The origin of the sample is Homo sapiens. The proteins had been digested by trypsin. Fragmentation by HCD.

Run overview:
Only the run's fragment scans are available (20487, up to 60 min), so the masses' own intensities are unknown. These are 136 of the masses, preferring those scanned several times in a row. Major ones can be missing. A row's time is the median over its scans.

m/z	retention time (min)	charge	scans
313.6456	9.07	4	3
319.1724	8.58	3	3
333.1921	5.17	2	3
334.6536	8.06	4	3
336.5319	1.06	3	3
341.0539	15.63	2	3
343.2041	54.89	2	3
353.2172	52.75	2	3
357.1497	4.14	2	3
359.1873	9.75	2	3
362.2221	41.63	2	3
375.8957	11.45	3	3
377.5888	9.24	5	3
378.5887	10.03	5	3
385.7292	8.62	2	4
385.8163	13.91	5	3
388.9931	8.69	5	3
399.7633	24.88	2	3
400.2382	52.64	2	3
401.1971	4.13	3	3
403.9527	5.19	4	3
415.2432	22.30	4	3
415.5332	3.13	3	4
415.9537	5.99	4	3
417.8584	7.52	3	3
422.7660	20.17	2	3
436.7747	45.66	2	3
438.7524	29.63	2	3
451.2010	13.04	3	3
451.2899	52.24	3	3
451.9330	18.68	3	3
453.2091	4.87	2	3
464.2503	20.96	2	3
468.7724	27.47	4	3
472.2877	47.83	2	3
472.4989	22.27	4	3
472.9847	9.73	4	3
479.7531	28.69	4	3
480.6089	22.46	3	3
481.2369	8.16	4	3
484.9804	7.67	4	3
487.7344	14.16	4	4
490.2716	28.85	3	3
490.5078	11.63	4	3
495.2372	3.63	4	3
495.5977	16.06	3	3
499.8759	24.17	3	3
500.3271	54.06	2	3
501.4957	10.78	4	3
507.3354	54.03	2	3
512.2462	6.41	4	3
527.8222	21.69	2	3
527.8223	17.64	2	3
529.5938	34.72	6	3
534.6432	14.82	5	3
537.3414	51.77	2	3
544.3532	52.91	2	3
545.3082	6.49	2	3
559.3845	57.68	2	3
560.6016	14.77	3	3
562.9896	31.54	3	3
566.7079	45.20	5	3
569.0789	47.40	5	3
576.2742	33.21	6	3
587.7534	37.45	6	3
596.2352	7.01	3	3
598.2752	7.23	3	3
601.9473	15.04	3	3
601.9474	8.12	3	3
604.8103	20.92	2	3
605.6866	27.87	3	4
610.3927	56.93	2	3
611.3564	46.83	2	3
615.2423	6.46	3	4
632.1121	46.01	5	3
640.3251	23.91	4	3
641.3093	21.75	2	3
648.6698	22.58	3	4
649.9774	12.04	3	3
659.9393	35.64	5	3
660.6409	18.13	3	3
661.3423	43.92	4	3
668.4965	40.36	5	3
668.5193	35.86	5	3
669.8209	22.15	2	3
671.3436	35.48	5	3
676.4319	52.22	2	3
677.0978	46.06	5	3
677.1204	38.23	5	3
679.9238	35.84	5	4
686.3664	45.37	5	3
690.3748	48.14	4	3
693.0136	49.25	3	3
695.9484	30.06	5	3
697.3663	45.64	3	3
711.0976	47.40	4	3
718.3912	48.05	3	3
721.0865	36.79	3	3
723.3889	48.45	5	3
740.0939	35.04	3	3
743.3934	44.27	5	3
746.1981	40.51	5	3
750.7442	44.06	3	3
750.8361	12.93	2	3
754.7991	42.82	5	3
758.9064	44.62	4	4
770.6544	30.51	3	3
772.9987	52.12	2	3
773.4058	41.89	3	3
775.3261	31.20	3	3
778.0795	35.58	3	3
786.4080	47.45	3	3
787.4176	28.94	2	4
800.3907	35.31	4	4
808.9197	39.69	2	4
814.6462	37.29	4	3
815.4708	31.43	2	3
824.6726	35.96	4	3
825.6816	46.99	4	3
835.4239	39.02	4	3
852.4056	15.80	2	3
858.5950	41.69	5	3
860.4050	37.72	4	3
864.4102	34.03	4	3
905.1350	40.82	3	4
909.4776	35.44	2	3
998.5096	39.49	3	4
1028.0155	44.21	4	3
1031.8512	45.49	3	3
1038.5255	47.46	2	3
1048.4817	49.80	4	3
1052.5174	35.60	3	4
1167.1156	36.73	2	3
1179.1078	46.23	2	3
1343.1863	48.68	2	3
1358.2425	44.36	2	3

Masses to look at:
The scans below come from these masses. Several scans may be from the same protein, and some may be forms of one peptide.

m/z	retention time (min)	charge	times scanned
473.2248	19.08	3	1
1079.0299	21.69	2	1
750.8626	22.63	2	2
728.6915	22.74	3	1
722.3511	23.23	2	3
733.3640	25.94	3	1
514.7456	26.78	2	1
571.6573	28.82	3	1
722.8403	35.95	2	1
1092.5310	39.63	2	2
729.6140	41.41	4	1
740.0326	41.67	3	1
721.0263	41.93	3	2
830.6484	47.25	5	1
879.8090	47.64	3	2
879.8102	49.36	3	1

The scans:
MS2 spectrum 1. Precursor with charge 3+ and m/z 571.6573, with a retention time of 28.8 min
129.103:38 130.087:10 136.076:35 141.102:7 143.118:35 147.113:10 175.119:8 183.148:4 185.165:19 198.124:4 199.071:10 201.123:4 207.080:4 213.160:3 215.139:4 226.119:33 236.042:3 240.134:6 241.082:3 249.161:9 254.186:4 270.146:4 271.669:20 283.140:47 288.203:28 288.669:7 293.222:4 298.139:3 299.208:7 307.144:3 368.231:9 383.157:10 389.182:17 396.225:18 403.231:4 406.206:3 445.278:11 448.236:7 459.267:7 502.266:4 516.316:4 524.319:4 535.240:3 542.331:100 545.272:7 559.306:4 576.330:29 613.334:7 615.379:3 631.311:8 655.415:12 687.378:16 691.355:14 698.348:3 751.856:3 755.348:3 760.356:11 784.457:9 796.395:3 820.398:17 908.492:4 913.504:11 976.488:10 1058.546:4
Peak identities: y_1 +K 147.113; y_4 +GQL 445.278; y_5 +P 542.331; y_5++ 271.669; y_6 +L 655.415; y_7 +E 784.457; y_8 +E 913.504; b_2 +(+57.02)-LK 299.208; b_4 +PQ 524.319; b_5 +Y 687.378; b_8 +LEE 1058.546; y_1-H2O 129.103; y_1-NH3 130.087; b_2-H2O++ 141.102; a_1 143.118; int PGQ 283.140; int PQY 389.182; int LPGQ 396.225; int PQYL 502.266; int YLEE 535.240; int PQYLE 631.311; int PQYLEE 760.356; imm. Y 136.076
Peptide matches:
- (+57.02)-LKPQYLEELPGQLK (55%)
- LK(+57.02)PQYLEELPGQLK (20%)
- none of these (25%)

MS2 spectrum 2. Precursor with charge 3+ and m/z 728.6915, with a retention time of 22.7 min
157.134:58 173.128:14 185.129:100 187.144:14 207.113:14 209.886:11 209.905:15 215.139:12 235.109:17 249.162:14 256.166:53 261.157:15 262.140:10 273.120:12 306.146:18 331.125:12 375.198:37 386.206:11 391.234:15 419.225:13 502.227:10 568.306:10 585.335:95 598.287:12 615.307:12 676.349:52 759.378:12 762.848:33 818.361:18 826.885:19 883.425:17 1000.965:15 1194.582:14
Peak identities: none made
Peptide matches: not identified

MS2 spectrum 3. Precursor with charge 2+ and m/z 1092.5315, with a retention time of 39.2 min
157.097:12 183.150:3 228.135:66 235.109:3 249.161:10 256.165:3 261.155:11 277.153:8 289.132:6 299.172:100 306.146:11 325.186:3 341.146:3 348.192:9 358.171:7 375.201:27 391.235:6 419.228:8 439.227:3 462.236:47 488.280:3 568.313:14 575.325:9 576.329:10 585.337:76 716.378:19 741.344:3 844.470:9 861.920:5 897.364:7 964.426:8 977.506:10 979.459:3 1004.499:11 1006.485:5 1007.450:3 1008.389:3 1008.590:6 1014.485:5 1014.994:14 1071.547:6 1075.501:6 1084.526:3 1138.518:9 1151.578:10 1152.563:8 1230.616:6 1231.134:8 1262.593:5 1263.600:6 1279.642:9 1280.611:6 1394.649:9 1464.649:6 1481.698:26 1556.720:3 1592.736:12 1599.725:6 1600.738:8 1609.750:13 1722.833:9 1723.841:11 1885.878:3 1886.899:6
Peak identities: y_2 +NK 261.155; y_3 +N 375.201; y_4 +I 488.280; y_5 +P 585.337; y_6 +M 716.378; y_7 +K 844.470; y_8 +C(+57.02) 1004.499; y_9 +F 1151.578; y_10 +Q 1279.642; y_11 +D 1394.649; y_12 +S 1481.698; y_12++ 741.344; y_13 +Q 1609.750; y_14 +L 1722.833; y_14++ 861.920; y_15 +Y 1885.878; y_17++ +AA 1014.485; b_1 +(+43.01)-I 157.097; b_2 +A 228.135; b_3 +A 299.172; b_4 +Y 462.236; b_5 +L 575.325; b_13 1599.725; y_3-NH3 358.171; y_5-NH3 568.313; y_10-NH3 1262.593; y_12-NH3 1464.649; y_13-NH3 1592.736; int AY 235.109; int YL-CO 249.161; int YL 277.153; int C(+57.02)K 289.132; int AAY 306.146; int PIN 325.186; int AYL 348.192; int AAYL 419.228; int PINN 439.227; y_10-NH3 iso1 1263.600; b_13 iso1 1600.738; y_14 iso1 1723.841
Peptide matches:
- (+43.01)-IAAYLQSDQFC(+57.02)KMPINNK (90%)

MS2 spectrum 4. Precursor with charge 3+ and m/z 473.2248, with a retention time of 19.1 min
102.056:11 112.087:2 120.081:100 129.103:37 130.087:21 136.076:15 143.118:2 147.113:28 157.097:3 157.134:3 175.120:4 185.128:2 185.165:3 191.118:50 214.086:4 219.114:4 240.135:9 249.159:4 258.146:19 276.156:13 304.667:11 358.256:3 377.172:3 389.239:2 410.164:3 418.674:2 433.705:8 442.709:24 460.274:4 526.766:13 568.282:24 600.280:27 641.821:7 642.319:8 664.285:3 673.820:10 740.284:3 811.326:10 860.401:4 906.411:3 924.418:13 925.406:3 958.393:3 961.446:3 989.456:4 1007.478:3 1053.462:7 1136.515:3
Peak identities: y_1 +K 147.113; y_2 +E 276.156; y_3 +L 389.239; y_4 +A 460.274; y_8++ 526.766; y_9++ +M(+15.99) 600.280; y_10++ +F 673.820; b_2 +AF 219.114; b_7 958.393; y_1-H2O 129.103; y_1-NH3 130.087; y_2-H2O 258.146; y_9-CH4SO++ 568.282; y_10-CH4SO++ 641.821; a_2 191.118; int AL-CO 157.134; int AL 185.128; imm. E 102.056; imm. R-NH3 112.087; imm. F 120.081; y_10-CH4SO++ iso1 642.319
Peptide matches:
- AFM(+15.99)C(+57.02)RFEALEK (99%)

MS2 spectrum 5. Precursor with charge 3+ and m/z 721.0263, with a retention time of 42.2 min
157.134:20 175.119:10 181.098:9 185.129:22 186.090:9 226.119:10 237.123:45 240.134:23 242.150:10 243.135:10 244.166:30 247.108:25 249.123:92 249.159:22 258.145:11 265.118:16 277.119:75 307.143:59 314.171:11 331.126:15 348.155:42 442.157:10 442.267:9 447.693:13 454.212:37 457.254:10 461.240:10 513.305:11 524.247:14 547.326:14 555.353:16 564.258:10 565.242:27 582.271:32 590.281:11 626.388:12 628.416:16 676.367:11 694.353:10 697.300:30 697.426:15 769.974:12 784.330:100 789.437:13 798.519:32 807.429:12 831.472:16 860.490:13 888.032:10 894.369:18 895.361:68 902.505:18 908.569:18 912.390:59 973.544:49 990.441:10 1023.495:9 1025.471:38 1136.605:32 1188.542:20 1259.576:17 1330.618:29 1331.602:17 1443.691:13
Peak identities: y_2 +C(+57.02)K 307.143; y_3 +F 454.212; y_4 +Q 582.271; y_5 +D 697.300; y_6 +S 784.330; y_7 +Q 912.390; y_8 +L 1025.471; y_9 +Y 1188.542; y_10 +A 1259.576; y_11 +A 1330.618; y_12 +I 1443.691; b_2 +FE 277.119; b_3 +A 348.155; b_4 +L 461.240; b_5 +E 590.281; b_7 +KI 831.472; b_8 +A 902.505; b_9 +A 973.544; b_10 +Y 1136.605; y_4-H2O 564.258; y_4-NH3 565.242; y_7-H2O 894.369; y_7-NH3 895.361; y_7-H2O++ 447.693; a_2 249.123; int AL-CO 157.134; int AL 185.129; int EK-H2O 240.134; int LQ 242.150; int LE 243.135; int EK 258.145; int EAL 314.171; int QSD 331.126; int ALEK 442.267
Peptide matches:
- FEALEKIAAYLQSDQFC(+57.02)K (99%)

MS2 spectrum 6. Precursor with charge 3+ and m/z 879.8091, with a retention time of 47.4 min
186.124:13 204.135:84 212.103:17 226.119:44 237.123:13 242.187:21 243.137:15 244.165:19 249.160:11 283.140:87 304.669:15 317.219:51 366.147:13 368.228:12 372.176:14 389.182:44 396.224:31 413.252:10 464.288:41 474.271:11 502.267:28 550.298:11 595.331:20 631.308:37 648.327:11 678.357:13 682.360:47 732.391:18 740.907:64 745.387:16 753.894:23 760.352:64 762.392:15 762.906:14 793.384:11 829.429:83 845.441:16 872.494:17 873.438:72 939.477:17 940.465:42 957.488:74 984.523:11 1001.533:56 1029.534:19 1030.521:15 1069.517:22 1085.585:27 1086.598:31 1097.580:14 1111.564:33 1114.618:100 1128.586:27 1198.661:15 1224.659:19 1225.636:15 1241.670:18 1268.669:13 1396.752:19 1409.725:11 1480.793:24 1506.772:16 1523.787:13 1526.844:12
Peak identities: y_2 +GK 204.135; y_3 +L 317.219; y_4 +F 464.288; y_5 +M 595.331; y_6 +S 682.360; y_7 +F 829.429; y_8 +Q 957.488; y_9 +K(+43.01) 1128.586; y_10 +L 1241.670; b_2 +LK 242.187; b_7 872.494; b_8 +E 1001.533; b_9 +L 1114.618; b_12 +PGQ 1396.752; y_2-H2O 186.124; y_8-H2O 939.477; y_8-NH3 940.465; y_9-NH3 1111.564; y_10-NH3 1224.659; y_12-NH3 1409.725; y_13-NH3 1506.772; y_13-NH3++ 753.894; b_9-NH3 1097.580; int PQ 226.119; int LE 243.137; int PGQ 283.140; int FSM 366.147; int LEE 372.176; int PQY 389.182; int LPGQ 396.224; int QLK(+43.01) 413.252; int PQYL 502.267; int PQYLE 631.308; int PQYLEE 760.352
Peptide matches:
- LKPQYLEELPGQLK(+43.01)QFSMFLGK (90%)

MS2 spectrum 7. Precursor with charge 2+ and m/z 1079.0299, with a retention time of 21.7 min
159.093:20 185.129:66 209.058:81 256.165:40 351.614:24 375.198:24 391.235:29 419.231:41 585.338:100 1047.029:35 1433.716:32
Peak identities: y_3 +NNK 375.198; y_5 +PI 585.338; b_2 +IA 185.129; b_3 +A 256.165; b_4 +Y 419.231; a_4 391.235; p-CH4SO++ 1047.029
Peptide matches:
- IAAYLQSDQFC(+57.02)KM(+15.99)PINNK (90%)

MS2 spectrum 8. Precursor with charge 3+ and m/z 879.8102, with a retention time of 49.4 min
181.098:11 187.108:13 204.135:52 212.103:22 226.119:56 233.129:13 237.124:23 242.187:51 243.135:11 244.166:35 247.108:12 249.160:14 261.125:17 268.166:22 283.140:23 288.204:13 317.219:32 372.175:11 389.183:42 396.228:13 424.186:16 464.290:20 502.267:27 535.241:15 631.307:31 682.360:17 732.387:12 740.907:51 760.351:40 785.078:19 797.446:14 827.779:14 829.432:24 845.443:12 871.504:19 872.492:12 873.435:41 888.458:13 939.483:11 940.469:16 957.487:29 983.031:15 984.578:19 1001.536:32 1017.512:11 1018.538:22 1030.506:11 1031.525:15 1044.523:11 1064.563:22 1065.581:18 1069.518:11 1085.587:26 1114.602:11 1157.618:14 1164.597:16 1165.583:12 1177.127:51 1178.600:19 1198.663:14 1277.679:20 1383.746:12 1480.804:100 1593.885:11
The same precursor as scan 6, but 2 min later. A modification may sit on another residue here, which would move the fragments between the two sites. The peaks in common include scan 6's y_2, y_3, y_4, y_6, y_7 and y_8.
Peak identities: y_2 +GK 204.135; y_3 +L 317.219; y_4 +F 464.290; y_6 +SM 682.360; y_7 +F 829.432; y_8 +Q 957.487; y_9 +K 1085.587; y_10 +L 1198.663; y_12 +GQ 1383.746; y_13 +P 1480.804; y_13++ 740.907; y_14 +L 1593.885; y_14++ 797.446; y_17++ +LEE 983.031; y_18++ +Y 1064.563; y_20++ +PQ 1177.127; y_20+++ 785.078; b_9 1157.618; y_2-NH3 187.108; y_8-H2O 939.483; y_8-NH3 940.469; y_13-NH3++ 732.387; b_2-NH3 268.166; int PQ 226.119; int LK 242.187; int LE 243.135; int PGQ 283.140; int LEE 372.175; int PQY 389.183; int LPGQ 396.228; int PQYL 502.267; int YLEE 535.241; int PQYLE 631.307; int PQYLEE 760.351
Peptide matches:
- LK(+43.01)PQYLEELPGQLKQFSMFLGK (70%)
- (+43.01)-LKPQYLEELPGQLKQFSMFLGK (15%)
- none of these (15%)

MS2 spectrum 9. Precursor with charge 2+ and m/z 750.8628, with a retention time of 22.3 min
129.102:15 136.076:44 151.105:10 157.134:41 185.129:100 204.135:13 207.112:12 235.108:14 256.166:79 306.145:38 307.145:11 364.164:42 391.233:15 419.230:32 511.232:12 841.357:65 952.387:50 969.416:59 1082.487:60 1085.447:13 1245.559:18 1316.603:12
Peak identities: none made
Peptide matches: not identified

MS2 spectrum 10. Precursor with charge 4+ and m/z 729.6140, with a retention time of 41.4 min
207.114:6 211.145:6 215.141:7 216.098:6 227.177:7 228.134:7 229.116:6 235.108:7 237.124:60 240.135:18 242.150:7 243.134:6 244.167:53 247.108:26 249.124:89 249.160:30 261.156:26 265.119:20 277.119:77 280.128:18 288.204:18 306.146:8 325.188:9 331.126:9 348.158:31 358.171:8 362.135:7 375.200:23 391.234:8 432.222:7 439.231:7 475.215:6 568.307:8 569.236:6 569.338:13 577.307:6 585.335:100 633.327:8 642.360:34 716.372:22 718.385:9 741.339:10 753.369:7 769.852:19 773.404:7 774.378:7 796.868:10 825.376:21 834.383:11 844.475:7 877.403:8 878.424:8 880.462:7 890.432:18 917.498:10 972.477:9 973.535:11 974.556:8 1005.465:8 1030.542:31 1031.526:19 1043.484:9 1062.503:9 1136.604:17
Peak identities: y_2 +NK 261.156; y_3 +N 375.200; y_5 +PI 585.335; y_6 +M 716.372; y_7 +K 844.475; y_12++ 769.852; y_14++ +LQ 890.432; y_22+++ 880.462; b_2 +FE 277.119; b_3 +A 348.158; b_6 +LEK 718.385; b_9 +IAA 973.535; b_10 +Y 1136.604; y_3-NH3 358.171; y_5-NH3 568.307; y_13-NH3++ 825.376; a_2 249.124; int AY-CO 207.114; int PI 211.145; int LE-CO 215.141; int QS 216.098; int IN 228.134; int AY 235.108; int LQ 242.150; int LE 243.134; int AAY 306.146; int PIN 325.188; int PINN 439.231
Peptide matches:
- FEALEKIAAYLQSD(+57.02)QFC(+57.02)KMPINNK (35%)
- none of these (65%)

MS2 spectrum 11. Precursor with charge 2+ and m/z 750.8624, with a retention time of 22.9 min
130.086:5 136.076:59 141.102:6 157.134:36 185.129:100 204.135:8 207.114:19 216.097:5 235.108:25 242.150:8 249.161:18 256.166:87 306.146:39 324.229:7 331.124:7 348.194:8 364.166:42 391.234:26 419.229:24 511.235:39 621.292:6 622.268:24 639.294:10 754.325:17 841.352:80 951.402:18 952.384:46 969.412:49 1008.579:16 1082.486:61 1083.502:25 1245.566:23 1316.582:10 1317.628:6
Peak identities: none made
Peptide matches: unknown

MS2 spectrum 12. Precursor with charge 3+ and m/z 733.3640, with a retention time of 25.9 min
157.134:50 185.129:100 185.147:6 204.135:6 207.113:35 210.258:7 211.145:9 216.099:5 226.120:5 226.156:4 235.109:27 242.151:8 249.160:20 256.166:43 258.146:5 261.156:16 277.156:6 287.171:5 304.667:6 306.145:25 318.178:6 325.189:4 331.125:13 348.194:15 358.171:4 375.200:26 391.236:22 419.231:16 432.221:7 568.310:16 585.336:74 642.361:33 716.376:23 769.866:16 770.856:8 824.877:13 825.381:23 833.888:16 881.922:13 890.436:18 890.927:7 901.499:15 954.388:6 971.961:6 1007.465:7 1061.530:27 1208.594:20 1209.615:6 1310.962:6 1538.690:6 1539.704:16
Compared with scan 3, this peptide measures about 14.02 Da heavier. The peaks in common include that scan's y_2, y_3, y_5 and y_6.
Peak identities: y_2 +NK 261.156; y_3 +N 375.200; y_5 +PI 585.336; y_6 +M 716.376; y_7 +K(+57.02) 901.499; y_8 +C(+57.02) 1061.530; y_9 +F 1208.594; y_12 +SDQ 1538.690; y_12++ 769.866; y_13++ +Q 833.888; y_14++ +L 890.436; y_15++ +Y 971.961; b_2 +IA 185.129; b_3 +A 256.166; b_4 +Y 419.231; y_3-NH3 358.171; y_5-NH3 568.310; y_13-H2O++ 824.877; y_13-NH3++ 825.381; y_14-NH3++ 881.922; b_6-H2O 642.361; a_2 157.134; a_4 391.236; int AY-CO 207.113; int PI 211.145; int QS 216.099; int AY 235.109; int LQ 242.151; int YL-CO 249.160; int YL 277.156; int AAY 306.145; int PIN 325.189; int QSD 331.125; int AYL 348.194
Peptide matches:
- IAAYLQSDQFC(+57.02)K(+57.02)MPINNK (90%)

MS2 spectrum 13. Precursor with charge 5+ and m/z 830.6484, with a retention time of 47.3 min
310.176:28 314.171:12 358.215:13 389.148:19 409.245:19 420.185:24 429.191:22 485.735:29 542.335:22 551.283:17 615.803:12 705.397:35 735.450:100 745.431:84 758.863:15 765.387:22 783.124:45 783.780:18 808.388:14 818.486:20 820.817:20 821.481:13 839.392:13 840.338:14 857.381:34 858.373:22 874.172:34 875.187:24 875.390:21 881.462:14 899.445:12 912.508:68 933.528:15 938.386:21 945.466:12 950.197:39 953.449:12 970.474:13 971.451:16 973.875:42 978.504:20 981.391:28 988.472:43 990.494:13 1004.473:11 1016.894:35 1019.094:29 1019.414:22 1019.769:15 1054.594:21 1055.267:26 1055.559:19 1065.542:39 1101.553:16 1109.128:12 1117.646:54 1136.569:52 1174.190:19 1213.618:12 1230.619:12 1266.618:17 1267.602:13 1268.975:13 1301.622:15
Peak identities: none made
Peptide matches: none found

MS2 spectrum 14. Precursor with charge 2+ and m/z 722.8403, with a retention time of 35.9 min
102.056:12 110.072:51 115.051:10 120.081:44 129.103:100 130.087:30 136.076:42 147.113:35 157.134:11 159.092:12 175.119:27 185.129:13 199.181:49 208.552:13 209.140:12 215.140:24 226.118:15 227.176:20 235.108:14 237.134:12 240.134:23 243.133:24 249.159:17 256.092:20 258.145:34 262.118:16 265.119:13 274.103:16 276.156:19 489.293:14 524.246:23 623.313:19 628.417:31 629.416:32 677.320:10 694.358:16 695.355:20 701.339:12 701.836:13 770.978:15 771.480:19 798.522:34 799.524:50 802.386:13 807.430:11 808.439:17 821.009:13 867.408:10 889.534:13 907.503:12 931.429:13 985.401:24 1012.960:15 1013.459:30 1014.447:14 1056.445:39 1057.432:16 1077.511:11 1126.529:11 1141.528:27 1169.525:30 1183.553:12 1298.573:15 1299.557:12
Relative to scan 4, this peptide measures about 27.01 Da heavier. The peaks in common include that scan's y_1 and y_2. Shifted by that mass: that scan's b_7 to 985.401.
Peak identities: y_1 +K 147.113; y_2 +E 276.156; y_9 1183.553; b_1 +(+43.01)-A 115.051; b_2 +F 262.118; b_7 985.401; b_8 +A 1056.445; b_9 +L 1169.525; b_10 +E 1298.573; y_1-H2O 129.103; y_1-NH3 130.087; y_2-H2O 258.145; a_9 1141.528; imm. E 102.056; imm. F 120.081
Peptide matches:
- (+43.01)-AFMC(+57.02)RFEALEK (80%)
- none of these (20%)

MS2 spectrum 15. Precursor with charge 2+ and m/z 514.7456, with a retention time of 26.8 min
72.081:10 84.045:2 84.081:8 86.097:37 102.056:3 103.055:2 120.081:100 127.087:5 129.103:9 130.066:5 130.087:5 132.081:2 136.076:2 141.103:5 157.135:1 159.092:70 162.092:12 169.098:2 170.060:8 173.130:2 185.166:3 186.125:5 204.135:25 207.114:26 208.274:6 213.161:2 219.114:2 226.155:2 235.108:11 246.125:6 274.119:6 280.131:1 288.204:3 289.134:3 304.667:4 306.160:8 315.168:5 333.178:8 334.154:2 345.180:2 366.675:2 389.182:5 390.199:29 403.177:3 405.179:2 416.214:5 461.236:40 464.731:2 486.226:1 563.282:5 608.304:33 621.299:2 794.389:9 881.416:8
Peak identities: y_1 +K(+57.02) 204.135; y_2 +E 333.178; y_3 +G 390.199; y_4 +A 461.236; y_5 +F 608.304; y_6 +W 794.389; y_7 +S 881.416; b_2 +FS 235.108; y_1-H2O 186.125; y_2-H2O 315.168; y_6-NH3++ 389.182; b_3-H2O 403.177; a_2 207.114; int FA 219.114; int SW-CO 246.125; int SW 274.119; int WF-CO 306.160; int WF 334.154; int FAGE 405.179; imm. E-H2O 84.045; imm. E 102.056; imm. F 120.081; imm. W 159.092
Peptide matches:
- FSWFAGEK(+57.02) (50%)
- FSWFAGE(+57.02)K (25%)
- none of these (25%)

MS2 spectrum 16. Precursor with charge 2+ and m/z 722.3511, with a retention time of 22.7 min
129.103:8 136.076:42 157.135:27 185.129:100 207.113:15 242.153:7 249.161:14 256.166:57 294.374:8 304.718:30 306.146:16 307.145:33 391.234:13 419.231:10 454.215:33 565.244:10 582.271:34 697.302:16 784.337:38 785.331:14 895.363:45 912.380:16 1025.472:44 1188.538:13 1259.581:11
Relative to scan 5, this peptide measures about 717.37 Da lighter. Recurring here: scan 5's y_3, y_4, y_5, y_6, y_7, y_8, y_9 and y_10. Moved by the same mass: that scan's b_8 to 185.129 (b_2 here), b_10 to 419.231 (b_4 here).
Peak identities: y_2 +C(+57.02)K 307.145; y_3 +F 454.215; y_4 +Q 582.271; y_5 +D 697.302; y_6 +S 784.337; y_7 +Q 912.380; y_8 +L 1025.472; y_9 +Y 1188.538; y_10 +A 1259.581; b_2 +IA 185.129; b_3 +A 256.166; b_4 +Y 419.231; y_1-H2O 129.103; y_4-NH3 565.244; y_7-NH3 895.363; a_2 157.135; a_4 391.234; int LQ 242.153; int AAY 306.146; imm. Y 136.076
Peptide matches:
- IAAYLQSDQFC(+57.02)K (99%)

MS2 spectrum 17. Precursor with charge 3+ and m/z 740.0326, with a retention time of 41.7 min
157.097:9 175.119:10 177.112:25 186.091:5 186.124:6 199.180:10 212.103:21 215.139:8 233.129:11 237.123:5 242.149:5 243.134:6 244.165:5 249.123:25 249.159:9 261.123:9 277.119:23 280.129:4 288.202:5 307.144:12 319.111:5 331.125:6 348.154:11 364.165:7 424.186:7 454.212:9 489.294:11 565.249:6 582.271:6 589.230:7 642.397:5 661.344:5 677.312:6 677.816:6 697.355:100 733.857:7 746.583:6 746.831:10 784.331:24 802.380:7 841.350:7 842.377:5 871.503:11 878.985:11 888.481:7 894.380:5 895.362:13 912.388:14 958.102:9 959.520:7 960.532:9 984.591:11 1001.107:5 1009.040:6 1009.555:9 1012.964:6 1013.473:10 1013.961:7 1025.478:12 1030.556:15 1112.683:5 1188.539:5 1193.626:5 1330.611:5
Compared with scan 5, the neutral mass is about 57.02 Da heavier. The peaks in common include scan 5's y_2, y_3, y_4, y_6, y_7, y_8, y_9 and y_11. Shifted by that mass: scan 5's b_7 to 888.481, b_8 to 959.520, b_9 to 1030.556, b_10 to 1193.626.
Peak identities: y_2 +C(+57.02)K 307.144; y_3 +F 454.212; y_4 +Q 582.271; y_6 +SD 784.331; y_7 +Q 912.388; y_8 +L 1025.478; y_9 +Y 1188.539; y_11 +AA 1330.611; b_2 +FE 277.119; b_3 +A 348.154; b_7 888.481; b_8 +A 959.520; b_9 +A 1030.556; b_10 +Y 1193.626; y_4-NH3 565.249; y_7-H2O 894.380; y_7-NH3 895.362; a_2 249.123; int QSD 331.125
Peptide matches:
- FEALEK(+57.02)IAAYLQSDQFC(+57.02)K (55%)
- FEALE(+57.02)KIAAYLQSDQFC(+57.02)K (20%)
- none of these (25%)

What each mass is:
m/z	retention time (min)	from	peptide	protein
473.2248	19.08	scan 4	AFM(+15.99)C(+57.02)RFEALEK	GSTM3
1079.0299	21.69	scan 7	IAAYLQSDQFC(+57.02)KM(+15.99)PINNK	GSTM3
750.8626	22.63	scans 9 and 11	unassigned	-
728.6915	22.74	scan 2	unassigned	-
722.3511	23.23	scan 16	IAAYLQSDQFC(+57.02)K	GSTM3
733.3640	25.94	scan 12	IAAYLQSDQFC(+57.02)K(+57.02)MPINNK	GSTM3
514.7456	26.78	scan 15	FSWFAGEK(+57.02) (only a guess)	GSTM3, if the peptide is right
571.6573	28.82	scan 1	(+57.02)-LKPQYLEELPGQLK (uncertain)	GSTM3, if the peptide is right
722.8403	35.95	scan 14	(+43.01)-AFMC(+57.02)RFEALEK (uncertain)	GSTM3, if the peptide is right
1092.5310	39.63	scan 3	(+43.01)-IAAYLQSDQFC(+57.02)KMPINNK	GSTM3
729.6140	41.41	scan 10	FEALEKIAAYLQSD(+57.02)QFC(+57.02)KMPINNK (only a guess)	GSTM3, if the peptide is right
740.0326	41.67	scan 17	FEALEK(+57.02)IAAYLQSDQFC(+57.02)K (uncertain)	GSTM3, if the peptide is right
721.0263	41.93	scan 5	FEALEKIAAYLQSDQFC(+57.02)K	GSTM3
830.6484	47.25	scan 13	unassigned	-
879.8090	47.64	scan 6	LKPQYLEELPGQLK(+43.01)QFSMFLGK	GSTM3
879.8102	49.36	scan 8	LK(+43.01)PQYLEELPGQLKQFSMFLGK (site uncertain)	GSTM3

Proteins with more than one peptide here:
- Scans 3, 4, 5, 6, 7, 8, 12 and 16: 5 peptides of Glutathione S-transferase Mu 3 (GSTM3, P21266). These scans cover residues 127-148 and 187-215 of its 225 residues. Scans 1, 10, 14, 15 and 17 may belong here too.